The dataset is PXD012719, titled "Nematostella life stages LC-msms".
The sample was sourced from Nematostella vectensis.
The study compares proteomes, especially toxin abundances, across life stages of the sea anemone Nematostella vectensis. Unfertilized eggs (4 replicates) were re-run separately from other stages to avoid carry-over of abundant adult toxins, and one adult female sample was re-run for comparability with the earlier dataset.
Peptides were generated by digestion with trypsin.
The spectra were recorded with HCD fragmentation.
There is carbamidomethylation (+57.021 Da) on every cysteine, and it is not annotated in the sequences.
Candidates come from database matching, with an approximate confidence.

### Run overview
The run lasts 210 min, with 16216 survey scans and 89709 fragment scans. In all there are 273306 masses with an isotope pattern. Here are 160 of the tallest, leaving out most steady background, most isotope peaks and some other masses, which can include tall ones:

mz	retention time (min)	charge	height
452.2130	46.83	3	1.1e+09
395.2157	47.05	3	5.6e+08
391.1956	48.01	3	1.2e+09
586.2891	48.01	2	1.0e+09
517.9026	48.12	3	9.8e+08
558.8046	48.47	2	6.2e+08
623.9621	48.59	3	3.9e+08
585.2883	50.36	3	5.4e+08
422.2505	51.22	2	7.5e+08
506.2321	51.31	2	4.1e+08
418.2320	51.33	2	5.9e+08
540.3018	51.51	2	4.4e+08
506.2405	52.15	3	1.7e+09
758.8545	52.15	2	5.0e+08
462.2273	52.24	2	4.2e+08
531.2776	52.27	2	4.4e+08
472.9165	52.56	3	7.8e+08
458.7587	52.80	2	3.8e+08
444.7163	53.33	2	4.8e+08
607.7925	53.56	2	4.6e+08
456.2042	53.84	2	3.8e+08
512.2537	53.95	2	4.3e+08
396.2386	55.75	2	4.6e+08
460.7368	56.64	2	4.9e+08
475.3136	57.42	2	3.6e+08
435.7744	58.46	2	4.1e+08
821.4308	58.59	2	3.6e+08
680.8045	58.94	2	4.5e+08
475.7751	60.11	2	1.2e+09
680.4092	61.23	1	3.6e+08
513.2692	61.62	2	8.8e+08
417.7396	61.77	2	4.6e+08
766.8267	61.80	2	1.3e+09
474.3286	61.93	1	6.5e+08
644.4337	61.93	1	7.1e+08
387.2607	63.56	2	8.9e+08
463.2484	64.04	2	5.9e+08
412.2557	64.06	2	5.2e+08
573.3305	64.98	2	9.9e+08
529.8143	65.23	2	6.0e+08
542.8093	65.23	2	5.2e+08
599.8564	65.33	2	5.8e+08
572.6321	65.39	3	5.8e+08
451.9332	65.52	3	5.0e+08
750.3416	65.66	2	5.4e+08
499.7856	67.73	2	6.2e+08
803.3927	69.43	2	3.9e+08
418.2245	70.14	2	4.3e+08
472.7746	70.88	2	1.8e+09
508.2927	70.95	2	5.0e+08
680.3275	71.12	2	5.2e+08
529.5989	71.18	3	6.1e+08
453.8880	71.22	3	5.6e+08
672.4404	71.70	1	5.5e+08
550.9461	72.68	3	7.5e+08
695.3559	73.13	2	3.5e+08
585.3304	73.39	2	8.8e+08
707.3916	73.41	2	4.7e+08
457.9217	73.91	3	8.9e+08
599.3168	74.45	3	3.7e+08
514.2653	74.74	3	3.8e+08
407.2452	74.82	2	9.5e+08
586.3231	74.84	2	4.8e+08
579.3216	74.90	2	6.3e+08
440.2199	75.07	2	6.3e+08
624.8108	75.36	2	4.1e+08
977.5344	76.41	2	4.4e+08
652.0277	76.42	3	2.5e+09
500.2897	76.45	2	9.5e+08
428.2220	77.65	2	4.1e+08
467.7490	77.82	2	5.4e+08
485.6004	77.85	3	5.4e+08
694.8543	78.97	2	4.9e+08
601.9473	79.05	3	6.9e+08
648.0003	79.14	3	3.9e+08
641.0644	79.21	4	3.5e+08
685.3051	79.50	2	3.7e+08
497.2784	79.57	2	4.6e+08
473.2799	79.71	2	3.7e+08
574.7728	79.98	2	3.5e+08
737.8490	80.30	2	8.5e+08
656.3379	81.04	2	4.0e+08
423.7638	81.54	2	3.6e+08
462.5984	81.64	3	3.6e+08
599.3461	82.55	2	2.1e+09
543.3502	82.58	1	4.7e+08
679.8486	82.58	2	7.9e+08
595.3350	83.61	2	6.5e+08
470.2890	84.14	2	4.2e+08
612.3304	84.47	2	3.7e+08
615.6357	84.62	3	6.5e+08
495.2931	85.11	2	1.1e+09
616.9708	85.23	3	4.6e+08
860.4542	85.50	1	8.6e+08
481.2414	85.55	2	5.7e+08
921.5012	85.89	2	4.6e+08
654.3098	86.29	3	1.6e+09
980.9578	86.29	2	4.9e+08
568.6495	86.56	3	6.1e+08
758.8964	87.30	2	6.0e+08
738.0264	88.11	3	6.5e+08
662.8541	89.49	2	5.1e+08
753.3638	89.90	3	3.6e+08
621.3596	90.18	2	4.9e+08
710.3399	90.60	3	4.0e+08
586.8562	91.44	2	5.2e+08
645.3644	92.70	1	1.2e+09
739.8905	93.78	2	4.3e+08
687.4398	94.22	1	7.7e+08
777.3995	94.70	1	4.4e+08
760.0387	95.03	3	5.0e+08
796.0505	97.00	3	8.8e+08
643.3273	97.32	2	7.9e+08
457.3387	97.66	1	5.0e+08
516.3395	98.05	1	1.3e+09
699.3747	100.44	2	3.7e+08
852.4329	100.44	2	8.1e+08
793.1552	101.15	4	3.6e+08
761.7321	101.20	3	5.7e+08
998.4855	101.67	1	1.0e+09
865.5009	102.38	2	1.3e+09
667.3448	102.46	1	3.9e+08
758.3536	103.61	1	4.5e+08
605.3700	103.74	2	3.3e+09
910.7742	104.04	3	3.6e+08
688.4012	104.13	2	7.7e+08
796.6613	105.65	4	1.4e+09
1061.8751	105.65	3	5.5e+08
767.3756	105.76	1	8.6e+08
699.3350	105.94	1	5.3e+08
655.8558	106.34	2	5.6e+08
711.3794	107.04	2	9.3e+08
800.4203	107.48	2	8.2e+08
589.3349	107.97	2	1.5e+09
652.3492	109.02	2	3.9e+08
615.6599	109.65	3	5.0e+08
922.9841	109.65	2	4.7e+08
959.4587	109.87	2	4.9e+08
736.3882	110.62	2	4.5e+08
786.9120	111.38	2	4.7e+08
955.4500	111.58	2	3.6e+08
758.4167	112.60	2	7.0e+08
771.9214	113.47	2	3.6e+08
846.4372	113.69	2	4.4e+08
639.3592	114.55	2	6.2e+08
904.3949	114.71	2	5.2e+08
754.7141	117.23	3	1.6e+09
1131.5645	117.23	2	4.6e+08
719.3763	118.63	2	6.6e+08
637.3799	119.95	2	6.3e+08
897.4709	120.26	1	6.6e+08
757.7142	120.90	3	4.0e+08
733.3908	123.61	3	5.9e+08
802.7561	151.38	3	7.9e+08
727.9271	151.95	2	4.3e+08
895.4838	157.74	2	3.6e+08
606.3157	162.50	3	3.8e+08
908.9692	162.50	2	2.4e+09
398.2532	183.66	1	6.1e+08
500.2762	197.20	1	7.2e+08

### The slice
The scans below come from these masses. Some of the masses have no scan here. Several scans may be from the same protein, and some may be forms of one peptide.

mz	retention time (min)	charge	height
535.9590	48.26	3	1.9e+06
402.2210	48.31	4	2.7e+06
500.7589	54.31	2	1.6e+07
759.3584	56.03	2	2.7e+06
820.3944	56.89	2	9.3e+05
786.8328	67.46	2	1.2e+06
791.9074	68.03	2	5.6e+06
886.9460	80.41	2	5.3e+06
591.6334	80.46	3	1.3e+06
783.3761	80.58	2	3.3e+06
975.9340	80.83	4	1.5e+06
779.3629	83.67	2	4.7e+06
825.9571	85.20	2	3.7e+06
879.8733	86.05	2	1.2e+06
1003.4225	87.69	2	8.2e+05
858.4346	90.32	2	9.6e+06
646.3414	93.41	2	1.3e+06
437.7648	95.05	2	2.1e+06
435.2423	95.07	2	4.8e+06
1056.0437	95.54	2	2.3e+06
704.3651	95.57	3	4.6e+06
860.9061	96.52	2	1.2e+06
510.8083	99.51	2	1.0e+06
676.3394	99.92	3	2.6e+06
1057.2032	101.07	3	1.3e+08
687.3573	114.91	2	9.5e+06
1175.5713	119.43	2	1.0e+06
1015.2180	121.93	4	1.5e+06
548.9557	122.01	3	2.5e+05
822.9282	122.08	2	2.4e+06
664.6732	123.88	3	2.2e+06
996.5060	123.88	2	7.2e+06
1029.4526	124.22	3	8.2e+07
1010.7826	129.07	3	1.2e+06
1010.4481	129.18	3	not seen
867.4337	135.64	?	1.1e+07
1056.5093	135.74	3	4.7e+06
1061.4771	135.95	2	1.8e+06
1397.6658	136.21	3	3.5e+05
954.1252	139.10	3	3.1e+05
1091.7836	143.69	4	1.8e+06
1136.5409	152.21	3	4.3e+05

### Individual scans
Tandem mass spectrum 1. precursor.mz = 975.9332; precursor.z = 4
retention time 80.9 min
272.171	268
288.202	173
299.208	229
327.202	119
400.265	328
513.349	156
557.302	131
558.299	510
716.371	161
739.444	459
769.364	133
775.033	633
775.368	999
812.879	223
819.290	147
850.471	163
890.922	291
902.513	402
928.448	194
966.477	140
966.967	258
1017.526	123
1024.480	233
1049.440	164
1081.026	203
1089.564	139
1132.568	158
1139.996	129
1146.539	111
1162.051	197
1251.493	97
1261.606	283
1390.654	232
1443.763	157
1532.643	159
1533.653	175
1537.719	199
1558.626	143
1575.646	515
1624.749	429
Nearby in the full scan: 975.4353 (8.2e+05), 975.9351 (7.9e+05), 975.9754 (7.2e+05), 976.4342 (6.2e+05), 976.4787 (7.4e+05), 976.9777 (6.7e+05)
Fragment matches:
| m/z | ion |
|---|---|
| 558.299 | y5 |
| 928.448 | y9 |
| 966.967 | y19^2 |
| 1024.480 | y20^2 |
| 1081.026 | y21^2 |
| 1146.539 | y22^2 |
| 1251.493 | b11 |
Candidate sequences: {"GRDQCDSPFGMQNNMIDDSQITASSSKPSADPSQAR at M+2": "55%"}

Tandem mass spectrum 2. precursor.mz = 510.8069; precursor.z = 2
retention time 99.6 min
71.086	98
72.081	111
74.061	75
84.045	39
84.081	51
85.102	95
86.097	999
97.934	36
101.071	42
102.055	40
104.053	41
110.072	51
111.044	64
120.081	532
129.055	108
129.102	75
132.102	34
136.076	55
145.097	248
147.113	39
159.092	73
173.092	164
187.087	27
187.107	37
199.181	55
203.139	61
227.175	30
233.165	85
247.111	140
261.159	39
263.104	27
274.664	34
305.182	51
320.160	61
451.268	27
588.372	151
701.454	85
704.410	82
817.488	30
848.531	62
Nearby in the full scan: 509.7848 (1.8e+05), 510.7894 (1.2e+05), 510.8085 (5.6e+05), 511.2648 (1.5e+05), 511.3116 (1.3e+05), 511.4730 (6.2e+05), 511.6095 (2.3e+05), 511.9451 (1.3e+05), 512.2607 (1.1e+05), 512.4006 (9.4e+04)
Fragment matches:
| m/z | ion |
|---|---|
| 147.113 | y1 |
| 305.182 | y3 |
| 588.372 | y6 |
| 701.454 | y7 |
| 848.531 | y8 |
| 173.092 | b2 |
| 320.160 | b3 |
| 129.102 | y1-H2O |
| 74.061 | a1 |
| 145.097 | a2 |
| 199.181 | internal-LL-CO |
| 227.175 | internal-LL |
| 233.165 | internal-FL-CO |
| 261.159 | internal-FL |
| 84.081 | imm K-NH3 |
| 86.097 | imm L/I |
| 120.081 | imm F |
Candidate sequences: {"TAFLGLLGTK": "99%"}

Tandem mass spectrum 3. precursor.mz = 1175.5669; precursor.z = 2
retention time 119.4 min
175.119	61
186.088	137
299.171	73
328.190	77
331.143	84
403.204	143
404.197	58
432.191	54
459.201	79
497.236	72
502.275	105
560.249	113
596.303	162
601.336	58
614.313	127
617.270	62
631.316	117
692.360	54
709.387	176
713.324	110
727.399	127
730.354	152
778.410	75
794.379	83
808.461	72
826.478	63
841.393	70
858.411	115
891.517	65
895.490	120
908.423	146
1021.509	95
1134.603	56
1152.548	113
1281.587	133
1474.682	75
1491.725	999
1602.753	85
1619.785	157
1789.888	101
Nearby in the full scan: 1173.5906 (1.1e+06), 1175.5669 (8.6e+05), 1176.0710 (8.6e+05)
Fragment matches:
| m/z | ion |
|---|---|
| 175.119 | y1 |
| 403.204 | y3 |
| 502.275 | y4 |
| 631.316 | y5 |
| 794.379 | y6 |
| 908.423 | y7 |
| 1021.509 | y8 |
| 1152.548 | y9 |
| 1281.587 | y10 |
| 1491.725 | y12 |
| 1619.785 | y13 |
| 1789.888 | y15 |
| 186.088 | b2 |
| 299.171 | b3 |
| 560.249 | b5 |
| 617.270 | b6 |
| 730.354 | b7 |
| 858.411 | b8 |
| 1602.753 | y13-NH3 |
| 713.324 | b7-NH3 |
| 841.393 | b8-NH3 |
| 331.143 | internal-CGL |
| 432.191 | internal-ITCG |
| 459.201 | internal-CGLQ |
Candidate sequences: {"ANITCGLQPIEMLNYEVNNR at M+1": "99%"}

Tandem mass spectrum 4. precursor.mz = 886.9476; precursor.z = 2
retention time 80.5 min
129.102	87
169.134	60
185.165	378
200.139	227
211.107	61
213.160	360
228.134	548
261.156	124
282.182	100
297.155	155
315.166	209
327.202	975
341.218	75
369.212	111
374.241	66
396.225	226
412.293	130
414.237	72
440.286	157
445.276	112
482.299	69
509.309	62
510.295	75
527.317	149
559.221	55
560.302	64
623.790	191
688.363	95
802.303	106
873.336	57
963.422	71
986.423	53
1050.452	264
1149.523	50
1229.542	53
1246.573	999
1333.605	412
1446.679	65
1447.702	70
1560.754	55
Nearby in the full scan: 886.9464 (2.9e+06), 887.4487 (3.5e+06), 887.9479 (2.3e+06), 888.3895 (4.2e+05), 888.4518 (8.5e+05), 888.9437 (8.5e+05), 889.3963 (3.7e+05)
Fragment matches:
| m/z | ion |
|---|---|
| 261.156 | y2 |
| 374.241 | y3 |
| 445.276 | y4 |
| 560.302 | y5 |
| 688.363 | y6 |
| 963.422 | y8 |
| 1050.452 | y9 |
| 1149.523 | y10 |
| 1246.573 | y11 |
| 623.790 | y11^2 |
| 1333.605 | y12 |
| 1446.679 | y13 |
| 213.160 | b2 |
| 327.202 | b3 |
| 440.286 | b4 |
| 527.317 | b5 |
| 129.102 | y1-H2O |
| 1229.542 | y11-NH3 |
| 509.309 | b5-H2O |
| 510.295 | b5-NH3 |
| 185.165 | a2 |
| 412.293 | a4 |
| 200.139 | internal-IN-CO |
| 228.134 | internal-IN |
| 297.155 | internal-NLS-H2O |
| 315.166 | internal-NLS |
| 341.218 | internal-INL |
| 559.221 | internal-PVSCD |
Candidate sequences: {"VINLSPVSCDQDALNK": "99%"}

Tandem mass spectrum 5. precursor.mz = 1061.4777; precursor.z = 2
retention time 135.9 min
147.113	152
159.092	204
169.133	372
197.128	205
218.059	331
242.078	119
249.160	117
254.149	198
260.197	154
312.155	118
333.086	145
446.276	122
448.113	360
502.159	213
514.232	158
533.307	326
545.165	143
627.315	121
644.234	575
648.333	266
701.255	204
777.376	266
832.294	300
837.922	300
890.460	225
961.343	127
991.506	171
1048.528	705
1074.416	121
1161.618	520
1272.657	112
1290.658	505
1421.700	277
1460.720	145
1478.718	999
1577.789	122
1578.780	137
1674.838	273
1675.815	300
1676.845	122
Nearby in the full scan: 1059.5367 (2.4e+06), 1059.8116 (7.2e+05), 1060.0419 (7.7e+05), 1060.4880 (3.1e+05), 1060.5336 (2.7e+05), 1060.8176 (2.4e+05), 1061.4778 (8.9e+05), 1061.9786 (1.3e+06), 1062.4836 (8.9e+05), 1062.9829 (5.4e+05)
Fragment matches:
| m/z | ion |
|---|---|
| 147.113 | y1 |
| 260.197 | y2 |
| 446.276 | y3 |
| 533.307 | y4 |
| 648.333 | y5 |
| 777.376 | y6 |
| 890.460 | y7 |
| 991.506 | y8 |
| 1048.528 | y9 |
| 1161.618 | y10 |
| 1290.658 | y11 |
| 1421.700 | y12 |
| 1478.718 | y13 |
| 1577.789 | y14 |
| 1674.838 | y15 |
| 837.922 | y15^2 |
| 218.059 | b2 |
| 333.086 | b3 |
| 448.113 | b4 |
| 545.165 | b5 |
| 644.234 | b6 |
| 701.255 | b7 |
| 832.294 | b8 |
| 961.343 | b9 |
| 1074.416 | b10 |
| 1272.657 | y11-H2O |
| 1460.720 | y13-H2O |
| 169.133 | internal-PV-CO |
| 197.128 | internal-PV |
| 254.149 | internal-PVG |
| 312.155 | internal-DPV |
| 514.232 | internal-PVGME |
| 627.315 | internal-PVGMEL |
| 159.092 | imm W |
| 1578.780 | y14 13C |
Candidate sequences: {"GCDDPVGMELGTIEDSWLK": "99%"}

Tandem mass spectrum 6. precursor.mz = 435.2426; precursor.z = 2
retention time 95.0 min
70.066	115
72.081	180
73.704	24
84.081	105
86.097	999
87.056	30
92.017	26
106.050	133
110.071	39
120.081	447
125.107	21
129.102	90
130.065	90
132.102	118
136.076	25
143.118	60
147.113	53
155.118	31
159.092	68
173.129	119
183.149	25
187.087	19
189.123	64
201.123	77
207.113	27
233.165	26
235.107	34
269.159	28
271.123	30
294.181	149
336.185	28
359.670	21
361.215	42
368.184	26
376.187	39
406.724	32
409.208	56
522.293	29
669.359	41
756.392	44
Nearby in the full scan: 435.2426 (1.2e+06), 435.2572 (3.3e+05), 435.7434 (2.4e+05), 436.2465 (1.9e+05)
Fragment matches:
| m/z | ion |
|---|---|
| 147.113 | y1 |
| 294.181 | y2 |
| 409.208 | y3 |
| 522.293 | y4 |
| 669.359 | y5 |
| 756.392 | y6 |
| 201.123 | b2 |
| 129.102 | y1-H2O |
| 173.129 | a2 |
| 207.113 | internal-SF-CO |
| 235.107 | internal-SF |
| 376.187 | internal-FID |
| 84.081 | imm K-NH3 |
| 86.097 | imm L/I |
| 120.081 | imm F |
Candidate sequences: {"LSFIDFK": "99%"}

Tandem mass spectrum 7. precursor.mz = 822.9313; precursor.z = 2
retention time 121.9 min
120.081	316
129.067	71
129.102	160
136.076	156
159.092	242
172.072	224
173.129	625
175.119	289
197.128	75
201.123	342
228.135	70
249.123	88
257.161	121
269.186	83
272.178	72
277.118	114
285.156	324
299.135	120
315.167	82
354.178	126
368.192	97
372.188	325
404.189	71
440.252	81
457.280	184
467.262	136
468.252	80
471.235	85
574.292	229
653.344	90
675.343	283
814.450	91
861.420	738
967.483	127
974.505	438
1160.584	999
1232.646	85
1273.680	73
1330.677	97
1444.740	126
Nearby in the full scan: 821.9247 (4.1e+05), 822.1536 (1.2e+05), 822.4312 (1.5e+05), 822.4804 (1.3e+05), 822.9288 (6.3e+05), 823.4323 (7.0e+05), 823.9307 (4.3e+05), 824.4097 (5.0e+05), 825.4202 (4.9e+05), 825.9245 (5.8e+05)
Fragment matches:
| m/z | ion |
|---|---|
| 175.119 | y1 |
| 404.189 | y3 |
| 574.292 | y5 |
| 675.343 | y6 |
| 861.420 | y7 |
| 974.505 | y8 |
| 1160.584 | y9 |
| 1273.680 | y10 |
| 1444.740 | y12 |
| 201.123 | b2 |
| 315.167 | b3 |
| 372.188 | b4 |
| 354.178 | b4-H2O |
| 467.262 | b5-H2O |
| 653.344 | b6-H2O |
| 173.129 | a2 |
| 172.072 | internal-NG |
| 228.135 | internal-LN |
| 285.156 | internal-NGI |
| 471.235 | internal-NGIW |
| 159.092 | imm W |
Candidate sequences: {"TVNGIWIWTGLNDR": "99%"}

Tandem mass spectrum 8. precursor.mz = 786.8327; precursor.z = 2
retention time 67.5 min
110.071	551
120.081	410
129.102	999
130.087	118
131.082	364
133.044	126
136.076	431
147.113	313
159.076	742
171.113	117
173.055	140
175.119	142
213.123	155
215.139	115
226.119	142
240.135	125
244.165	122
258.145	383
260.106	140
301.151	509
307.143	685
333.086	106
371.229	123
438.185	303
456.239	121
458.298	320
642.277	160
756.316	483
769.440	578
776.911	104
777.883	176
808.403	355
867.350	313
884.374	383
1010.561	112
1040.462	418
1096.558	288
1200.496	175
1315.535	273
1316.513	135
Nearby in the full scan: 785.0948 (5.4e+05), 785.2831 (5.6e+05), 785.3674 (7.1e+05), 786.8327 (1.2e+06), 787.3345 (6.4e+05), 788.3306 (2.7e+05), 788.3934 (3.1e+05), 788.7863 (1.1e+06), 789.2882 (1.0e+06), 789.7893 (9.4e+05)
Fragment matches:
| m/z | ion |
|---|---|
| 147.113 | y1 |
| 307.143 | y2 |
| 438.185 | y3 |
| 642.277 | y5 |
| 756.316 | y6 |
| 884.374 | y7 |
| 1040.462 | y9 |
| 1200.496 | y10 |
| 159.076 | b2 |
| 258.145 | b3 |
| 129.102 | y1-H2O |
| 130.087 | y1-NH3 |
| 867.350 | y7-NH3 |
| 240.135 | b3-H2O |
| 131.082 | a2 |
| 171.113 | internal-AV |
| 333.086 | internal-DCG |
| 120.081 | imm F |
| 133.044 | imm C(cam) |
Candidate sequences: {"SAVDCGVQNGFMCK": "99%"}

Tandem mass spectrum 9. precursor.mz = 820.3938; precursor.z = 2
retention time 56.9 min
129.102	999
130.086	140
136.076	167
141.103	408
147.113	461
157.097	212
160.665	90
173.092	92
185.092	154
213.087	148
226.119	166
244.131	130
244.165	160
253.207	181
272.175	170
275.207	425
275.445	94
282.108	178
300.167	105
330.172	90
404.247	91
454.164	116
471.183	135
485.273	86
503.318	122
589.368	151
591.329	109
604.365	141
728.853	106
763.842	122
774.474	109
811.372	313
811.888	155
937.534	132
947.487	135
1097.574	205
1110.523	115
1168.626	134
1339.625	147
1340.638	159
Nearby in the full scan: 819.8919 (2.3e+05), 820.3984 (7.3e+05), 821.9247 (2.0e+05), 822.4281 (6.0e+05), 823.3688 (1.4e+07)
Fragment matches:
| m/z | ion |
|---|---|
| 147.113 | y1 |
| 275.207 | y2 |
| 503.318 | y4 |
| 604.365 | y5 |
| 774.474 | y7 |
| 937.534 | y8 |
| 1097.574 | y9 |
| 185.092 | b2 |
| 471.183 | b5 |
| 129.102 | y1-H2O |
| 130.086 | y1-NH3 |
| 282.108 | b3-H2O |
| 157.097 | a2 |
| 811.372 | precursor-NH3^2 |
| 213.087 | internal-PD |
| 244.131 | internal-DK |
| 136.076 | imm Y |
Candidate sequences: {"SPDGNACYGLTLDKK at M+1": "99%"}

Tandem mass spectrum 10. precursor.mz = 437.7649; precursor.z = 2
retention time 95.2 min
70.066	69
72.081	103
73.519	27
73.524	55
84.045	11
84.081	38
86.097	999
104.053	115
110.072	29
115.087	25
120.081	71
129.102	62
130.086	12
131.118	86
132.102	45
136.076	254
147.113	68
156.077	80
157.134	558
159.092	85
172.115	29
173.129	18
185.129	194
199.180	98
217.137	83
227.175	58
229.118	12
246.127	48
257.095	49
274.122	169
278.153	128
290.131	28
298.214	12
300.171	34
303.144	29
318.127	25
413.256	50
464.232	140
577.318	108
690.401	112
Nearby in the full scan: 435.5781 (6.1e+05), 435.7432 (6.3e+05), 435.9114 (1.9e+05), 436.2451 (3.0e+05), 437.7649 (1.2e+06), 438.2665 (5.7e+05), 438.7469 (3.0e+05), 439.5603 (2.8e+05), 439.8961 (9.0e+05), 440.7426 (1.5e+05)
Fragment matches:
| m/z | ion |
|---|---|
| 147.113 | y1 |
| 278.153 | y2 |
| 464.232 | y3 |
| 577.318 | y4 |
| 690.401 | y5 |
| 185.129 | b2 |
| 298.214 | b3 |
| 129.102 | y1-H2O |
| 130.086 | y1-NH3 |
| 157.134 | a2 |
| 199.180 | internal-LI-CO |
| 227.175 | internal-LI |
| 290.131 | internal-WM-CO |
| 300.171 | internal-IW |
| 318.127 | internal-WM |
| 413.256 | internal-IIW |
| 84.081 | imm K-NH3 |
| 86.097 | imm L/I |
| 104.053 | imm M |
| 159.092 | imm W |
Candidate sequences: {"ALIIWMK": "98%"}

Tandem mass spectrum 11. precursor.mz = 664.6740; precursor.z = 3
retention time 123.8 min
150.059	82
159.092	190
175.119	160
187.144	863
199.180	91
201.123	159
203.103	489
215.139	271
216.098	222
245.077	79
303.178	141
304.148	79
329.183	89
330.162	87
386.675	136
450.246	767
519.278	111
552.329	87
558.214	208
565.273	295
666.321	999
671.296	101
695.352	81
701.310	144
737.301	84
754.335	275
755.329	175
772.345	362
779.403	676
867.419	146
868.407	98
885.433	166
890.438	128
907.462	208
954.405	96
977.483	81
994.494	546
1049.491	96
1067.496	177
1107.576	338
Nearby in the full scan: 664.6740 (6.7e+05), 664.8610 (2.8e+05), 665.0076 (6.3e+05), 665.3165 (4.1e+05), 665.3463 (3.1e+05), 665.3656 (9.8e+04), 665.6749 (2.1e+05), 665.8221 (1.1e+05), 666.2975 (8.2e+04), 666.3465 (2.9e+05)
Fragment matches:
| m/z | ion |
|---|---|
| 175.119 | y1 |
| 303.178 | y3 |
| 450.246 | y4 |
| 565.273 | y5 |
| 666.321 | y6 |
| 779.403 | y7 |
| 907.462 | y8 |
| 994.494 | y9 |
| 1107.576 | y10 |
| 215.139 | b2 |
| 330.162 | b3 |
| 701.310 | b6 |
| 772.345 | b7 |
| 885.433 | b8 |
| 890.438 | y8-NH3 |
| 754.335 | b7-H2O |
| 867.419 | b8-H2O |
| 868.407 | b8-NH3 |
| 187.144 | a2 |
| 201.123 | internal-LS |
| 216.098 | internal-SQ |
| 245.077 | internal-DE |
| 329.183 | internal-LSQ |
Candidate sequences: {"TIDEQNAILSQLTDFGAR": "99%"}

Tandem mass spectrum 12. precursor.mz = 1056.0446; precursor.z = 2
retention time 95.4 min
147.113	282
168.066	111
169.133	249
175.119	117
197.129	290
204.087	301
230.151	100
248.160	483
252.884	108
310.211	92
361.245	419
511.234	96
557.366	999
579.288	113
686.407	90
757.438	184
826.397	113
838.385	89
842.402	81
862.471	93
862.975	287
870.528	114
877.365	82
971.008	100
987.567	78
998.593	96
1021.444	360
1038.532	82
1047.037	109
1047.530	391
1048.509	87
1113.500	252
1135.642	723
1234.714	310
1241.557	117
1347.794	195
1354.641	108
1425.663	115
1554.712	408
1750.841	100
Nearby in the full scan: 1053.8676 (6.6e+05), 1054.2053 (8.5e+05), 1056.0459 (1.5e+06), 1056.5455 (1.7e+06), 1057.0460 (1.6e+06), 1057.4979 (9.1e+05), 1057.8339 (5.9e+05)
Fragment matches:
| m/z | ion |
|---|---|
| 147.113 | y1 |
| 248.160 | y2 |
| 361.245 | y3 |
| 557.366 | y5 |
| 686.407 | y6 |
| 757.438 | y7 |
| 870.528 | y8 |
| 998.593 | y9 |
| 1135.642 | y10 |
| 1234.714 | y11 |
| 1347.794 | y12 |
| 862.471 | y16^2 |
| 877.365 | b9 |
| 1113.500 | b11 |
| 1241.557 | b12 |
| 1354.641 | b13 |
| 1425.663 | b14 |
| 1554.712 | b15 |
| 826.397 | b16^2 |
| 1750.841 | b17 |
| 230.151 | y2-H2O |
| 1047.037 | precursor-H2O^2 |
| 1047.530 | precursor-NH3^2 |
| 169.133 | internal-PV-CO |
| 197.129 | internal-PV |
| 310.211 | internal-PVL |
Candidate sequences: {"GNTDGTSMLVHQLAEPVLTK": "99%"}

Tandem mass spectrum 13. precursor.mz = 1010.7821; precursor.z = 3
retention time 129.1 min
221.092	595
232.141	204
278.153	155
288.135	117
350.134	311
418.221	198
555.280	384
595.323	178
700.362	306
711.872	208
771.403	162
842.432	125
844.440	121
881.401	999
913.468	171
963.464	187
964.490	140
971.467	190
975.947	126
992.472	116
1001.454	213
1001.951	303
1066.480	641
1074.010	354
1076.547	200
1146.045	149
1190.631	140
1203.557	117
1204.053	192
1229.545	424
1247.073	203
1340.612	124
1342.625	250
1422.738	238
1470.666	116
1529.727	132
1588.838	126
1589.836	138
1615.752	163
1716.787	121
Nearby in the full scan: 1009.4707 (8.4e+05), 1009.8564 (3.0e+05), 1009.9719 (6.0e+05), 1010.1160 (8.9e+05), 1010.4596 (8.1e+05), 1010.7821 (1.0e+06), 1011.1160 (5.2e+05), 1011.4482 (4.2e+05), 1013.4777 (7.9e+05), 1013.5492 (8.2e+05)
Fragment matches:
| m/z | ion |
|---|---|
| 232.141 | y2 |
| 418.221 | y3 |
| 555.280 | y4 |
| 881.401 | y7 |
| 1066.480 | y9 |
| 1229.545 | y10 |
| 1342.625 | y11 |
| 1615.752 | y13 |
| 1716.787 | y14 |
| 975.947 | y16^2 |
| 1074.010 | y18^2 |
| 1146.045 | y20^2 |
| 1203.557 | y21^2 |
| 1247.073 | y22^2 |
| 221.092 | b2 |
| 350.134 | b3 |
| 1204.053 | y21^2 13C |
Candidate sequences: {"GYEWSDGSPVSFTSWLYGQPNDHWGR at M+2": "99%"}

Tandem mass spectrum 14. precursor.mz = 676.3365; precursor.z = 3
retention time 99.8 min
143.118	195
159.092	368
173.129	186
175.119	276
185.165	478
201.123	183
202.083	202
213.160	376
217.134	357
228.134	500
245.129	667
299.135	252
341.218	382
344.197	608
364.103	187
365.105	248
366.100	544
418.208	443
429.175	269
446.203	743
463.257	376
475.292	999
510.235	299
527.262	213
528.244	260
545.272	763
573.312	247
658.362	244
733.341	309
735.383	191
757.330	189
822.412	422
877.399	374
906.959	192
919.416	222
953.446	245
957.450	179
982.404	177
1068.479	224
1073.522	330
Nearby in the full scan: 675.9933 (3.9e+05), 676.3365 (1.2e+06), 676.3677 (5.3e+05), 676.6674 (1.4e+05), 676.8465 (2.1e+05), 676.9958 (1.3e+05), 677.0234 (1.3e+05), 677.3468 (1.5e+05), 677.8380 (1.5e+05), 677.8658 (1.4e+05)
Fragment matches:
| m/z | ion |
|---|---|
| 175.119 | y1 |
| 573.312 | y5 |
| 733.341 | y6 |
| 919.416 | y7 |
| 228.134 | b2 |
| 341.218 | b3 |
| 159.092 | imm W |
Candidate sequences: {"LNLLPADGNAGAWCANVNR at M+1": "85%"}

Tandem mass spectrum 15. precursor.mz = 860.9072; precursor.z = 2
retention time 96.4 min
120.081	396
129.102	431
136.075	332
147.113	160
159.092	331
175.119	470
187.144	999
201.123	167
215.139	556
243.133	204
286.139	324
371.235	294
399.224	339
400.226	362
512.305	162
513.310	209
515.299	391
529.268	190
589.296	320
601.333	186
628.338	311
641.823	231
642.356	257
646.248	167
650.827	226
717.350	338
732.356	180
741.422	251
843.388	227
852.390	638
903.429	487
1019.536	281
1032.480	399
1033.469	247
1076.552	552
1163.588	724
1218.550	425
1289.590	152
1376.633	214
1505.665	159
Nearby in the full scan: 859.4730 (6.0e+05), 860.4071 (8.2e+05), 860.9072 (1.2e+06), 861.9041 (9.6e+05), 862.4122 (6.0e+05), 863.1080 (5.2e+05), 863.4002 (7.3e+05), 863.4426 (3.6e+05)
Fragment matches:
| m/z | ion |
|---|---|
| 175.119 | y1 |
| 371.235 | y3 |
| 515.299 | y5 |
| 717.350 | y7 |
| 903.429 | y8 |
| 1032.480 | y9 |
| 1218.550 | y10 |
| 1289.590 | y11 |
| 1376.633 | y12 |
| 1505.665 | y13 |
| 215.139 | b2 |
| 187.144 | a2 |
| 159.092 | imm W |
Candidate sequences: {"TIESAWEWSDGSPVR at M+1": "99%"}

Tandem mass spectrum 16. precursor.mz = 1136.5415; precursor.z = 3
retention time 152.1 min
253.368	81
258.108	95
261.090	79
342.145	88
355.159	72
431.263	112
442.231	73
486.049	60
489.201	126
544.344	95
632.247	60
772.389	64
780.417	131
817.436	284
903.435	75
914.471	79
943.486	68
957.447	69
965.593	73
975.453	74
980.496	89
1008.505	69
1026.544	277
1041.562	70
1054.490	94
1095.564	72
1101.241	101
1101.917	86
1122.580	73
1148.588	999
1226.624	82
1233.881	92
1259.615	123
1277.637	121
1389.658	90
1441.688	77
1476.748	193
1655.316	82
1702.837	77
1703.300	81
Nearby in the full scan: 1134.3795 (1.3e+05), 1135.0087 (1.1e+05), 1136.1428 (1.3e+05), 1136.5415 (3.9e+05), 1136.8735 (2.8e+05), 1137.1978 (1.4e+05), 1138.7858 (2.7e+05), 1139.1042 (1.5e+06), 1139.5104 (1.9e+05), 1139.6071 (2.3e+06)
Fragment matches:
| m/z | ion |
|---|---|
| 431.263 | y4 |
| 544.344 | y5 |
| 817.436 | y8 |
| 980.496 | y9 |
| 1148.588 | y11 |
| 1277.637 | y12 |
| 1476.748 | y14 |
| 489.201 | b4 |
| 1259.615 | y12-H2O |
| 342.145 | b3-H2O |
| 1054.490 | b9-H2O |
| 1703.300 | precursor^2 |
| 258.108 | internal-QE |
| 261.090 | internal-ME |
| 355.159 | internal-QEP |
| 442.231 | internal-LAQE |
Candidate sequences: {"EVMEPMQQVMNEAEGILAQEPAYGTDIGQVK at M+2": "85%"}

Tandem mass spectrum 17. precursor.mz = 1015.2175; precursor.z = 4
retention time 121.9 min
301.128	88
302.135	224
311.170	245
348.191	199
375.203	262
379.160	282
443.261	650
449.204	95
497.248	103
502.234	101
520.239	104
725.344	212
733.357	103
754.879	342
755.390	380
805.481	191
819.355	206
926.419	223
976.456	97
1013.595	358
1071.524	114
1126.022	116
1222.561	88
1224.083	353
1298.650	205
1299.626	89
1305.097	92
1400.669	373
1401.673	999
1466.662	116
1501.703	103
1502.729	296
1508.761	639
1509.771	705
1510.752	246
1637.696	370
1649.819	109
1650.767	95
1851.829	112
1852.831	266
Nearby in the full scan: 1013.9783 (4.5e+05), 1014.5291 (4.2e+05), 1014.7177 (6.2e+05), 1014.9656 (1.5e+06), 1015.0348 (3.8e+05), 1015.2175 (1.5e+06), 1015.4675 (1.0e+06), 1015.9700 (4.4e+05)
Fragment matches:
| m/z | ion |
|---|---|
| 443.261 | y4 |
| 1071.524 | y9 |
| 1637.696 | y14 |
| 819.355 | y14^2 |
| 1851.829 | y16 |
| 926.419 | y16^2 |
| 1126.022 | y19^2 |
| 1224.083 | y21^2 |
| 375.203 | b3 |
| 1222.561 | b10 |
| 725.344 | b12^2 |
| 311.170 | internal-PVN |
| 497.248 | internal-PVNW |
| 1852.831 | y16 13C |
Candidate sequences: {"NFICEKPFGENLCPVNWVTIGDSCFEFNTHPAQK at M+2": "85%"}

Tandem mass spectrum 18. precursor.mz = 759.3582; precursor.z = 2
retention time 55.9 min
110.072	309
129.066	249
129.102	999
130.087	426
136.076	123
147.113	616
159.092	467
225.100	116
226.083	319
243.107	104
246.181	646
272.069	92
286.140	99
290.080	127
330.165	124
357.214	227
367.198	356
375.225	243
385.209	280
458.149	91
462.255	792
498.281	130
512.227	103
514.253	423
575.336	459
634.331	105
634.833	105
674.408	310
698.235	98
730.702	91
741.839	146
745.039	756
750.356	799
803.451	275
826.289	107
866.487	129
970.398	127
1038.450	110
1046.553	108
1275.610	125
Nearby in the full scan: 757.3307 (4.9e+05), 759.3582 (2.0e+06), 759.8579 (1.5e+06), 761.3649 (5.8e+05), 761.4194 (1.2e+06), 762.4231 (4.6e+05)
Fragment matches:
| m/z | ion |
|---|---|
| 147.113 | y1 |
| 246.181 | y2 |
| 375.225 | y3 |
| 462.255 | y4 |
| 575.336 | y5 |
| 674.408 | y6 |
| 803.451 | y7 |
| 1275.610 | y11 |
| 243.107 | b2 |
| 129.102 | y1-H2O |
| 130.087 | y1-NH3 |
| 357.214 | y3-H2O |
| 225.100 | b2-H2O |
| 226.083 | b2-NH3 |
| 698.235 | b6-NH3 |
| 826.289 | b7-H2O |
| 1038.450 | b9-H2O |
| 750.356 | precursor-H2O^2 |
| 330.165 | internal-ISE |
Candidate sequences: {"QNNDNEEVISEVK": "99%"}

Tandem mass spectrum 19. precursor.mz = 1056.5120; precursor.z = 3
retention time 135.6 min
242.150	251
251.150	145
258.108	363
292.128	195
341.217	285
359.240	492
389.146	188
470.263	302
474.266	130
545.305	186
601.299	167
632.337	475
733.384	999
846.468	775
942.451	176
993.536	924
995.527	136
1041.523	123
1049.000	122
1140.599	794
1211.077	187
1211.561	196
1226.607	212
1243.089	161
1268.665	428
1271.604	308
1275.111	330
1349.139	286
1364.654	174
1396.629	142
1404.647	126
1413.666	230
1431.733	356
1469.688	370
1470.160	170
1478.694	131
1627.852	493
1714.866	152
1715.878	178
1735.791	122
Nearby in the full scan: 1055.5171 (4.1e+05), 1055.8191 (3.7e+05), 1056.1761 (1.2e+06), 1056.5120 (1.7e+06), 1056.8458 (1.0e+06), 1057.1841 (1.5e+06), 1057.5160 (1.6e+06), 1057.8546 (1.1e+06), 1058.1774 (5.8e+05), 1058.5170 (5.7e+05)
Fragment matches:
| m/z | ion |
|---|---|
| 359.240 | y3 |
| 474.266 | y4 |
| 545.305 | y5 |
| 632.337 | y6 |
| 733.384 | y7 |
| 846.468 | y8 |
| 993.536 | y9 |
| 1140.599 | y10 |
| 1268.665 | y11 |
| 1431.733 | y12 |
| 1627.852 | y14 |
| 1714.866 | y15 |
| 1349.139 | y23^2 |
| 1413.666 | y24^2 |
| 341.217 | b3 |
| 470.263 | b4 |
| 601.299 | b5 |
| 1735.791 | b15 |
| 1404.647 | b24^2 |
| 1211.077 | y21-NH3^2 |
| 1275.111 | y22-NH3^2 |
| 242.150 | internal-LQ |
| 258.108 | internal-QE |
| 292.128 | internal-YQ |
| 389.146 | internal-QEM |
| 1715.878 | y15 13C |
Candidate sequences: {"VLQEMQQDVEDHSPVYQFFLTSADALR at M+1": "99%"}

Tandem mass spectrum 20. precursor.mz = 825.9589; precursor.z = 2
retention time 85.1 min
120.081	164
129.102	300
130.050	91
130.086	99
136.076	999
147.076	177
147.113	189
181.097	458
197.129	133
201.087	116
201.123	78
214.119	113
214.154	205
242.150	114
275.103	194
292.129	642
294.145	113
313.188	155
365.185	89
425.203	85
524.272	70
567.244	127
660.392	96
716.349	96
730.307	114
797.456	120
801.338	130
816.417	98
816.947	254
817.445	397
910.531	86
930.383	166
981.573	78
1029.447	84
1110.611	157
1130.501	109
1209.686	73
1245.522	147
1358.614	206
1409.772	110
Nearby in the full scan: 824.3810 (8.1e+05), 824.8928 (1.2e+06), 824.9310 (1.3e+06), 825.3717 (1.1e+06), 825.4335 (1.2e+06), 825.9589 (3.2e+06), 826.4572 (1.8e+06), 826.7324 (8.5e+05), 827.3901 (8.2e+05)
Fragment matches:
| m/z | ion |
|---|---|
| 147.113 | y1 |
| 660.392 | y6 |
| 797.456 | y7 |
| 910.531 | y8 |
| 981.573 | y9 |
| 1110.611 | y10 |
| 1209.686 | y11 |
| 1409.772 | y13 |
| 242.150 | b2 |
| 313.188 | b3 |
| 129.102 | y1-H2O |
| 130.086 | y1-NH3 |
| 425.203 | b4-NH3 |
| 524.272 | b5-NH3 |
| 214.154 | a2 |
| 816.947 | precursor-H2O^2 |
| 817.445 | precursor-NH3^2 |
Candidate sequences: {"QLAEVEALHASLLEK": "99%"}

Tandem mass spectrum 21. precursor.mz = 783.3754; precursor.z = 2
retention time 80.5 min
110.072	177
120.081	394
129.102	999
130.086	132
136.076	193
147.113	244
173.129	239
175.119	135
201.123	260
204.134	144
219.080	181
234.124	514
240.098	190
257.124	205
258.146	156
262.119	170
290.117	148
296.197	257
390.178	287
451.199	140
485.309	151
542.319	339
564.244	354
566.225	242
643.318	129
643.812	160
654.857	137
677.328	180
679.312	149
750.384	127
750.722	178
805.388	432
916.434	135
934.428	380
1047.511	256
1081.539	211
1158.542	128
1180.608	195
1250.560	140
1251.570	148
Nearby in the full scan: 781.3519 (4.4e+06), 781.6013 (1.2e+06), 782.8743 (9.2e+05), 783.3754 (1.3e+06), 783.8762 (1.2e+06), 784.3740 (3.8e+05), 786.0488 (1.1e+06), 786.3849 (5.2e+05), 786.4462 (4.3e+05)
Fragment matches:
| m/z | ion |
|---|---|
| 147.113 | y1 |
| 564.244 | y4 |
| 677.328 | y5 |
| 805.388 | y7 |
| 934.428 | y8 |
| 1047.511 | y9 |
| 262.119 | b2 |
| 390.178 | b3 |
| 129.102 | y1-H2O |
| 130.086 | y1-NH3 |
| 258.146 | y2-NH3 |
| 1158.542 | y10-NH3 |
| 643.318 | y11-H2O^2 |
| 643.812 | y11-NH3^2 |
| 234.124 | a2 |
| 257.124 | internal-QQ |
| 120.081 | imm F |
Candidate sequences: {"NFQQLEGAICEQK at M+1": "99%"}

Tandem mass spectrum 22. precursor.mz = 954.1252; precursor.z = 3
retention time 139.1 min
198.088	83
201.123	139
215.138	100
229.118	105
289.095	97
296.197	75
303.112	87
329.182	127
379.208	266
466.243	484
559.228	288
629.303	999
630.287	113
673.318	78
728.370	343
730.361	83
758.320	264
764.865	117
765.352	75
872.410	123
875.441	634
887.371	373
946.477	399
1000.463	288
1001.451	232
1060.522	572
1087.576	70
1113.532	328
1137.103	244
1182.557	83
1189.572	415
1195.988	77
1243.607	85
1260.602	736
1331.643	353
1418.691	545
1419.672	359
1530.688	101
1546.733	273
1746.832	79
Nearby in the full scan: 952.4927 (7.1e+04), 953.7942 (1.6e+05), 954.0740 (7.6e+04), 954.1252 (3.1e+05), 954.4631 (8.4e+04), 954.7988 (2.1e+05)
Fragment matches:
| m/z | ion |
|---|---|
| 379.208 | y3 |
| 466.243 | y4 |
| 629.303 | y5 |
| 728.370 | y6 |
| 875.441 | y7 |
| 946.477 | y8 |
| 1060.522 | y9 |
| 1189.572 | y10 |
| 1260.602 | y11 |
| 1331.643 | y12 |
| 1418.691 | y13 |
| 1546.733 | y14 |
| 1746.832 | y16 |
| 303.112 | b3 |
| 559.228 | b5 |
| 758.320 | b8 |
| 887.371 | b9 |
| 1000.463 | b10 |
| 1113.532 | b11 |
| 764.865 | y14-H2O^2 |
| 765.352 | y14-NH3^2 |
| 1182.557 | b12-H2O |
| 201.123 | internal-IS |
| 289.095 | internal-CQ |
| 329.182 | internal-SIQ |
Candidate sequences: {"AACQQAGAELISIQSAAENAFVYSGFR at M+1": "95%"}

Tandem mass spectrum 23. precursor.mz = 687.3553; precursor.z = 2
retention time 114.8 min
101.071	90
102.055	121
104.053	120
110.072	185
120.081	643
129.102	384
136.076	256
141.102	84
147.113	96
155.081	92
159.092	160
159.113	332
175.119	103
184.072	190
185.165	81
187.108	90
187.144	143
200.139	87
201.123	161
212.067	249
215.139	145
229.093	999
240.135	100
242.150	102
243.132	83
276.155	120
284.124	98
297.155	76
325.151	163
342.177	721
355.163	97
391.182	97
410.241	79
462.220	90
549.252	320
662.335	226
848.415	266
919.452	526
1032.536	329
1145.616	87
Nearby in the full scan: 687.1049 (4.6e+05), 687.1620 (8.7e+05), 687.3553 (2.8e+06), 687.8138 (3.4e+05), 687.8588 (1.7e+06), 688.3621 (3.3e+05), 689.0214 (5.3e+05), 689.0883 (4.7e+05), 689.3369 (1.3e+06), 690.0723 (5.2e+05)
Fragment matches:
| m/z | ion |
|---|---|
| 147.113 | y1 |
| 276.155 | y2 |
| 391.182 | y3 |
| 462.220 | y4 |
| 549.252 | y5 |
| 662.335 | y6 |
| 848.415 | y7 |
| 919.452 | y8 |
| 1032.536 | y9 |
| 1145.616 | y10 |
| 229.093 | b2 |
| 342.177 | b3 |
| 129.102 | y1-H2O |
| 212.067 | b2-NH3 |
| 325.151 | b3-NH3 |
| 201.123 | internal-LS |
| 102.055 | imm E |
| 159.092 | imm W |
Candidate sequences: {"NNLLAWLSADEK": "99%"}

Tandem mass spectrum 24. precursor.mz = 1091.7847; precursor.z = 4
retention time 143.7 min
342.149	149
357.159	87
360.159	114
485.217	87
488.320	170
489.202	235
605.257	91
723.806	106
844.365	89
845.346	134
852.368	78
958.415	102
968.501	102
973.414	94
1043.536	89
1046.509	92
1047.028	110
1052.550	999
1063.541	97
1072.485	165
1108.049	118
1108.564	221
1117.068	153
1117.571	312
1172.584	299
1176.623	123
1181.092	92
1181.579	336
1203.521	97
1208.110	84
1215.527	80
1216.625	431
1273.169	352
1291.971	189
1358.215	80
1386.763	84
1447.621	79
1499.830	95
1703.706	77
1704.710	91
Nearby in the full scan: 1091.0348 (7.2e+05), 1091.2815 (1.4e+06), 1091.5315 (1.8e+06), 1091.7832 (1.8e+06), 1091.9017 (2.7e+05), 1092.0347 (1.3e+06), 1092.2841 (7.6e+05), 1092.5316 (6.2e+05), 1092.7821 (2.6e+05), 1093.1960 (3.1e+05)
Fragment matches:
| m/z | ion |
|---|---|
| 488.320 | y4 |
| 1386.763 | y12 |
| 1499.830 | y13 |
| 968.501 | y17^2 |
| 1052.550 | y19^2 |
| 1117.068 | y20^2 |
| 1181.092 | y21^2 |
| 1216.625 | y22^2 |
| 1273.169 | y23^2 |
| 1358.215 | y25^2 |
| 360.159 | b3 |
| 489.202 | b4 |
| 845.346 | b7 |
| 973.414 | b8 |
| 1072.485 | b9 |
| 1203.521 | b10 |
| 1703.706 | b15 |
| 1043.536 | y19-H2O^2 |
| 1108.049 | y20-H2O^2 |
| 1108.564 | y20-NH3^2 |
| 1172.584 | y21-NH3^2 |
| 1208.110 | y22-NH3^2 |
| 342.149 | b3-H2O |
| 357.159 | internal-PMQ |
| 485.217 | internal-PMQQ |
| 605.257 | internal-PAYGTD |
| 1117.571 | y20^2 13C |
| 1704.710 | b15 13C |
Candidate sequences: {"EVMEPMQQVMNEAEGILAQEPAYGTDIGQVKEELDKVNK at M+3": "90%"}

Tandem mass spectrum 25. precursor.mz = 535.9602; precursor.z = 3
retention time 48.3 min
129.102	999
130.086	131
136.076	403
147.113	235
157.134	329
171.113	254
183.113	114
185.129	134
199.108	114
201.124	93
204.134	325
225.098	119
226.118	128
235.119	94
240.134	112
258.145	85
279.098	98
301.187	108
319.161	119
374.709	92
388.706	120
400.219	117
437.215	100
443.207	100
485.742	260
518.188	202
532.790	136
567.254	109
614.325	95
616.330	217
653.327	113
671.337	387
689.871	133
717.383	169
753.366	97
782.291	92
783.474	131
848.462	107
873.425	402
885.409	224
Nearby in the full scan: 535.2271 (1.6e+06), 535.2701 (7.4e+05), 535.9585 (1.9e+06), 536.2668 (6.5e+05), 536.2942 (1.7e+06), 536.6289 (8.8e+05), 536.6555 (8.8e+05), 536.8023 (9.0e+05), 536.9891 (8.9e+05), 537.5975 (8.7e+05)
Fragment matches:
| m/z | ion |
|---|---|
| 147.113 | y1 |
| 204.134 | y2 |
| 319.161 | y3 |
| 616.330 | y6 |
| 717.383 | y7 |
| 532.790 | y10^2 |
| 689.871 | y13^2 |
| 388.706 | b7^2 |
| 129.102 | y1-H2O |
| 130.086 | y1-NH3 |
| 400.219 | y4-H2O |
Candidate sequences: {"INKGEPHITPTVDGK": "99%"}

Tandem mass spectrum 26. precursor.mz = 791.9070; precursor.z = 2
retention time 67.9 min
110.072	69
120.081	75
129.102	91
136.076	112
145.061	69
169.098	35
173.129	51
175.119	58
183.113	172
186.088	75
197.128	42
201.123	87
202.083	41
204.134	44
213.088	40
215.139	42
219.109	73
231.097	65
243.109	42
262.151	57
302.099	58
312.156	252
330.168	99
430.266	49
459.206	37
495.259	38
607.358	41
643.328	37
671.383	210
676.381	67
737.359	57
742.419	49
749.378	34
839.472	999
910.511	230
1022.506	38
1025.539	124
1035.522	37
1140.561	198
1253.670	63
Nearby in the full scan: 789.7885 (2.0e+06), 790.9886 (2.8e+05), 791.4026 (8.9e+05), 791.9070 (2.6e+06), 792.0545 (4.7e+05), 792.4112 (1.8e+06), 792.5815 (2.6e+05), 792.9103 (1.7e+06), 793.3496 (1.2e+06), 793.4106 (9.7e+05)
Fragment matches:
| m/z | ion |
|---|---|
| 175.119 | y1 |
| 262.151 | y2 |
| 671.383 | y6 |
| 742.419 | y7 |
| 839.472 | y8 |
| 910.511 | y9 |
| 1025.539 | y10 |
| 1140.561 | y11 |
| 201.123 | b2 |
| 330.168 | b3 |
| 183.113 | b2-H2O |
| 312.156 | b3-H2O |
| 173.129 | a2 |
| 169.098 | internal-AP |
| 213.088 | internal-TE-H2O |
| 231.097 | internal-TE |
| 302.099 | internal-DDA |
| 459.206 | internal-TEID |
Candidate sequences: {"VTEIDDAPAPAQLSR": "99%"}

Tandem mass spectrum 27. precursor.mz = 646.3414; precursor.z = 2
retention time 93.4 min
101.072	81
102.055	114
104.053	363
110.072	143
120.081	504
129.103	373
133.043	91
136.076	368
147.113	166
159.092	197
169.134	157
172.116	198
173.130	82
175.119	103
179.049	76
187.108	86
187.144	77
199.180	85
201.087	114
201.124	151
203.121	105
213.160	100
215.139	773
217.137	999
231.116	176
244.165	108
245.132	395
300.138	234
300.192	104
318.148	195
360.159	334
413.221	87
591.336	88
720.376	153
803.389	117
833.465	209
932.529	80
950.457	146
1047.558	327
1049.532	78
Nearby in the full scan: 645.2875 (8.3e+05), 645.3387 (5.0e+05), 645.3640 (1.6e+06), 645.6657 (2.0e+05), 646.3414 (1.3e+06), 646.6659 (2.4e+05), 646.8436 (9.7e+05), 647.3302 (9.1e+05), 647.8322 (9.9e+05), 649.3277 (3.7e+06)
Fragment matches:
| m/z | ion |
|---|---|
| 147.113 | y1 |
| 591.336 | y5 |
| 720.376 | y6 |
| 833.465 | y7 |
| 932.529 | y8 |
| 1047.558 | y9 |
| 245.132 | b2 |
| 360.159 | b3 |
| 129.103 | y1-H2O |
| 217.137 | a2 |
| 102.055 | imm E |
| 104.053 | imm M |
Candidate sequences: {"MLDVLETTEIK": "90%"}

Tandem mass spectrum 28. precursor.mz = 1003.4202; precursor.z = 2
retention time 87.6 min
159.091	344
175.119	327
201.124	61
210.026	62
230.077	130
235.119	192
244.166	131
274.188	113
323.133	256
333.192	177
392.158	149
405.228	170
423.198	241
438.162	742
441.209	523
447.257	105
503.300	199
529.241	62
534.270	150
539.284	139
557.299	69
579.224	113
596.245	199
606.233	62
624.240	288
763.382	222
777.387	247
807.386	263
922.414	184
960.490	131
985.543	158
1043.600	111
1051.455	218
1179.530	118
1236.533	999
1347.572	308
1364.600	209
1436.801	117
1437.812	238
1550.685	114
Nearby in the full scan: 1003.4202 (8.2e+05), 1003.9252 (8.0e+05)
Fragment matches:
| m/z | ion |
|---|---|
| 175.119 | y1 |
| 274.188 | y2 |
| 405.228 | y3 |
| 534.270 | y4 |
| 807.386 | y6 |
| 922.414 | y7 |
| 1051.455 | y8 |
| 1236.533 | y10 |
| 1364.600 | y11 |
| 1550.685 | y12 |
| 1347.572 | y11-NH3 |
| 323.133 | b3-H2O |
| 438.162 | b4-H2O |
| 624.240 | b5-H2O |
| 230.077 | internal-ND |
| 159.091 | imm W |
Candidate sequences: {"EPNDWQGQEDCLEMVR": "99%"}

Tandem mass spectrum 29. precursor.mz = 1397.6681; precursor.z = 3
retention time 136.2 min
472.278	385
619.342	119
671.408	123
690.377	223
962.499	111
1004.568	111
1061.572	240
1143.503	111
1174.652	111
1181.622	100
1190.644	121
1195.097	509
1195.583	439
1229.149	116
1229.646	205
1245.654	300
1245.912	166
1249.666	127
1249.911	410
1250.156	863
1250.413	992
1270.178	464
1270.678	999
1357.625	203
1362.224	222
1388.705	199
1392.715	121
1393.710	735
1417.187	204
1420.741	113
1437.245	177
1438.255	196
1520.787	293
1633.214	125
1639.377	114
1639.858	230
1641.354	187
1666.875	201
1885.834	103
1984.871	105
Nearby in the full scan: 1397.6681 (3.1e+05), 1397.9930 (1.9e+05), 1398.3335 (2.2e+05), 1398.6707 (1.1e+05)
Fragment matches:
| m/z | ion |
|---|---|
| 472.278 | y4 |
| 619.342 | y5 |
| 690.377 | y6 |
| 1181.622 | y11 |
| 1393.710 | y13 |
| 1195.097 | y23^2 |
| 1417.187 | y27^2 |
| 1143.503 | b11 |
| 1357.625 | b13 |
Candidate sequences: {"AYDADEPNPAVTIPDMTPPDVTQSVTAPDATYGVAFPDLK at M+1": "60%"}

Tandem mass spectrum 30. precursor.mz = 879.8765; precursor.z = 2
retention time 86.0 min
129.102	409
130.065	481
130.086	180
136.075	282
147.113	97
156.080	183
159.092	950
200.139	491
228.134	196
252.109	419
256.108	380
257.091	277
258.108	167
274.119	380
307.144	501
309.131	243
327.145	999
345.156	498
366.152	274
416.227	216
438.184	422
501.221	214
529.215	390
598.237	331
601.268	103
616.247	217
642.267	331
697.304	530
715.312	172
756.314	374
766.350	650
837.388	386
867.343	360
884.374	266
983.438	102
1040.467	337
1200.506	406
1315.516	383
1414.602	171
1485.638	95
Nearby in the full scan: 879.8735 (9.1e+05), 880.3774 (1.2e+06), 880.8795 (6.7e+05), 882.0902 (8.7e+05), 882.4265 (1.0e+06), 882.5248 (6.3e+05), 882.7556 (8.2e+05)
Against scan 8, the neutral mass is about 186.09 Da heavier. Recurring here: scan 8's y1, y2, y3, y5, y6, y7, y9 and y10. Shifted by that mass: scan 8's b2 to 345.156 (b3 here).
Fragment matches:
| m/z | ion |
|---|---|
| 147.113 | y1 |
| 307.144 | y2 |
| 438.184 | y3 |
| 642.267 | y5 |
| 756.314 | y6 |
| 884.374 | y7 |
| 983.438 | y8 |
| 1040.467 | y9 |
| 1200.506 | y10 |
| 1315.516 | y11 |
| 1414.602 | y12 |
| 1485.638 | y13 |
| 274.119 | b2 |
| 345.156 | b3 |
| 129.102 | y1-H2O |
| 130.086 | y1-NH3 |
| 867.343 | y7-NH3 |
| 256.108 | b2-H2O |
| 327.145 | b3-H2O |
| 200.139 | internal-VQ-CO |
| 228.134 | internal-VQ |
| 159.092 | imm W |
Candidate sequences: {"WSAVDCGVQNGFMCK": "99%"}

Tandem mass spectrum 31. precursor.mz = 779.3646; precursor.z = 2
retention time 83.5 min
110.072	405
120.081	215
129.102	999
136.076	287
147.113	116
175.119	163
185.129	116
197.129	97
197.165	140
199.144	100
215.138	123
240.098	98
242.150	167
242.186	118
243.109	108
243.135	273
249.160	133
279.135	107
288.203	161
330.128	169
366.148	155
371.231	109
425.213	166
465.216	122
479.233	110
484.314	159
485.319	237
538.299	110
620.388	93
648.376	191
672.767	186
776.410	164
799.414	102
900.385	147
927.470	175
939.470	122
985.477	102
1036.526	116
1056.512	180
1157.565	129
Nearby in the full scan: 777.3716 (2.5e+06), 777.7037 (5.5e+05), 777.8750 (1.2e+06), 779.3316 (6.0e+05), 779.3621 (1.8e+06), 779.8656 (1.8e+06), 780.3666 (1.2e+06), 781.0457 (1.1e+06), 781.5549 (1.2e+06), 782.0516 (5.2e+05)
Fragment matches:
| m/z | ion |
|---|---|
| 175.119 | y1 |
| 425.213 | y3 |
| 538.299 | y4 |
| 799.414 | y6 |
| 927.470 | y7 |
| 1056.512 | y8 |
| 1157.565 | y9 |
| 330.128 | b3 |
| 120.081 | imm F |
| 136.076 | imm Y |
Candidate sequences: {"VDDATEQNFLSYR": "99%"}

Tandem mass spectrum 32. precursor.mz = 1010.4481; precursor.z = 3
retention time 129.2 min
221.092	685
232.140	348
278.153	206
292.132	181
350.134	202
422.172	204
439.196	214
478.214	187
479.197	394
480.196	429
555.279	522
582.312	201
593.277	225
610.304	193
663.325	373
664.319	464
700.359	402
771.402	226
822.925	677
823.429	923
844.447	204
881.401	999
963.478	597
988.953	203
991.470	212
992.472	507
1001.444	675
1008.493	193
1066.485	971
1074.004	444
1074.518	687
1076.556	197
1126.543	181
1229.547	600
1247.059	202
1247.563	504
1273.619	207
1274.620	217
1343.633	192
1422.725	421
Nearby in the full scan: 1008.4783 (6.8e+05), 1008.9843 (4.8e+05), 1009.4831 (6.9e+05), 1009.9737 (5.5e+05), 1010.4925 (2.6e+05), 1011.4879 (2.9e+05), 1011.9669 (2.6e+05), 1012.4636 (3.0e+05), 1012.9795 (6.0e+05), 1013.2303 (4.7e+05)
Fragment matches:
| m/z | ion |
|---|---|
| 232.140 | y2 |
| 555.279 | y4 |
| 881.401 | y7 |
| 1066.485 | y9 |
| 1229.547 | y10 |
| 1074.004 | y18^2 |
| 1247.059 | y22^2 |
| 221.092 | b2 |
| 350.134 | b3 |
| 1247.563 | y22^2 13C |
Candidate sequences: {"GYEWSDGSPVSFTSWLYGQPNDHWGR at M+1": "90%"}

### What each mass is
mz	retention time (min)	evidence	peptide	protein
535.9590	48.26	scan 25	INKGEPHITPTVDGK	Macrophage mannose receptor 1-like (A7RGD7)
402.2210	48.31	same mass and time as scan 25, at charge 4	INKGEPHITPTVDGK	Macrophage mannose receptor 1-like (A7RGD7)
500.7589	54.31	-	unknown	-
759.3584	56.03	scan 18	QNNDNEEVISEVK	Uncharacterized protein (A7T2A4)
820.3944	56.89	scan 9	SPDGNACYGLTLDKK at M+1	Macrophage mannose receptor 1-like (A7RGD7)
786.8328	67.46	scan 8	SAVDCGVQNGFMCK	Macrophage mannose receptor 1-like (A7RGD7)
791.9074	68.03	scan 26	VTEIDDAPAPAQLSR	Casein kinase substrate phosphoprotein PP28 domain-containing protein (A7S8B5)
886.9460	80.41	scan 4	VINLSPVSCDQDALNK	Uncharacterized protein (A7T2A4)
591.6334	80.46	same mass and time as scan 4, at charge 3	VINLSPVSCDQDALNK	Uncharacterized protein (A7T2A4)
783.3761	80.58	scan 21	NFQQLEGAICEQK at M+1	Uncharacterized protein (A7T2A4)
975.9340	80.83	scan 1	GRDQCDSPFGMQNNMIDDSQITASSSKPSADPSQAR at M+2 (uncertain)	Macrophage mannose receptor 1-like (A7RGD7), if the peptide is right
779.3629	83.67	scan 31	VDDATEQNFLSYR	Macrophage mannose receptor 1-like (A7RGD7)
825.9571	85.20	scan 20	QLAEVEALHASLLEK	Uncharacterized protein (A7T2A4)
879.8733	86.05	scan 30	WSAVDCGVQNGFMCK	Macrophage mannose receptor 1-like (A7RGD7)
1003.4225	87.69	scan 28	EPNDWQGQEDCLEMVR	Macrophage mannose receptor 1-like (A7RGD7)
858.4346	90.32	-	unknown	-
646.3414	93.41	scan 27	MLDVLETTEIK	Uncharacterized protein (A7T2A4)
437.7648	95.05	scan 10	ALIIWMK	Uncharacterized protein (A7T2A4)
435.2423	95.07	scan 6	LSFIDFK	Inositol polyphosphate-related phosphatase domain-containing protein (A7T4D0)
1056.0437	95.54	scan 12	GNTDGTSMLVHQLAEPVLTK	Macrophage mannose receptor 1-like (A7RGD7)
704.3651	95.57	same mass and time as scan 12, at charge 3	GNTDGTSMLVHQLAEPVLTK	Macrophage mannose receptor 1-like (A7RGD7)
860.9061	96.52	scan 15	TIESAWEWSDGSPVR at M+1	Macrophage mannose receptor 1-like (A7RGD7)
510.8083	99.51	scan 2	TAFLGLLGTK	Inositol polyphosphate-related phosphatase domain-containing protein (A7T4D0)
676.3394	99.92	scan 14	LNLLPADGNAGAWCANVNR at M+1	Macrophage mannose receptor 1-like (A7RGD7)
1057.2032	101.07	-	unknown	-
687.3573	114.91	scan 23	NNLLAWLSADEK	Uncharacterized protein (A7T2A4)
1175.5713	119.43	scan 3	ANITCGLQPIEMLNYEVNNR at M+1	Uncharacterized protein (A7T2A4)
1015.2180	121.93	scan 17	NFICEKPFGENLCPVNWVTIGDSCFEFNTHPAQK at M+2	Macrophage mannose receptor 1-like (A7RGD7)
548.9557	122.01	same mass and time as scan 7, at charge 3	TVNGIWIWTGLNDR	Macrophage mannose receptor 1-like (A7RGD7)
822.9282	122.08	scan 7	TVNGIWIWTGLNDR	Macrophage mannose receptor 1-like (A7RGD7)
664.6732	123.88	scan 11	TIDEQNAILSQLTDFGAR	Macrophage mannose receptor 1-like (A7RGD7)
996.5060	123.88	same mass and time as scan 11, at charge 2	TIDEQNAILSQLTDFGAR	Macrophage mannose receptor 1-like (A7RGD7)
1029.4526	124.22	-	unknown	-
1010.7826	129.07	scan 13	GYEWSDGSPVSFTSWLYGQPNDHWGR at M+2	Macrophage mannose receptor 1-like (A7RGD7)
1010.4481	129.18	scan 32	GYEWSDGSPVSFTSWLYGQPNDHWGR at M+1	Macrophage mannose receptor 1-like (A7RGD7)
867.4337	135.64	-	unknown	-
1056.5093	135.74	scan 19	VLQEMQQDVEDHSPVYQFFLTSADALR at M+1	Uncharacterized protein (A7T2A4)
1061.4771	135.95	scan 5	GCDDPVGMELGTIEDSWLK	Macrophage mannose receptor 1-like (A7RGD7)
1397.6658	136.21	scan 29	AYDADEPNPAVTIPDMTPPDVTQSVTAPDATYGVAFPDLK at M+1 (uncertain)	Macrophage mannose receptor 1-like (A7RGD7), if the peptide is right
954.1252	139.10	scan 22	AACQQAGAELISIQSAAENAFVYSGFR at M+1	Macrophage mannose receptor 1-like (A7RGD7)
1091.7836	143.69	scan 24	EVMEPMQQVMNEAEGILAQEPAYGTDIGQVKEELDKVNK at M+3	Uncharacterized protein (A7T2A4)
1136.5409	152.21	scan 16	EVMEPMQQVMNEAEGILAQEPAYGTDIGQVK at M+2	Uncharacterized protein (A7T2A4)

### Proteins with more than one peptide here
- Scans 2 and 6: 2 peptides of Inositol polyphosphate-related phosphatase domain-containing protein (NEMVEDRAFT_v1g248701, A7T4D0). These scans cover residues 28-37 and 276-282 of its 492 residues.
- Scans 3, 4, 10, 16, 18, 19, 20, 21, 23, 24 and 27: 11 peptides of Uncharacterized protein (NEMVEDRAFT_v1g221287, A7T2A4). These scans cover residues 53-65, 365-376, 477-526, 653-665, 815-821, 827-842, 846-872, 878-897 and 979-993 of its 1233 residues.
- Scans 5, 7, 8, 9, 11, 12, 13, 14, 15, 17, 22, 25, 28, 30, 31 and 32: 15 peptides of Macrophage mannose receptor 1-like (NEMVEDRAFT_v1g196785, A7RGD7). These scans cover residues 215-227, 298-331, 354-371, 481-499, 1011-1025, 1193-1207, 1375-1401, 1439-1454, 1758-1787, 1842-1855, 1860-1885, 2240-2259 and 2285-2303 of its 2761 residues. Scans 1 and 29 may belong here too.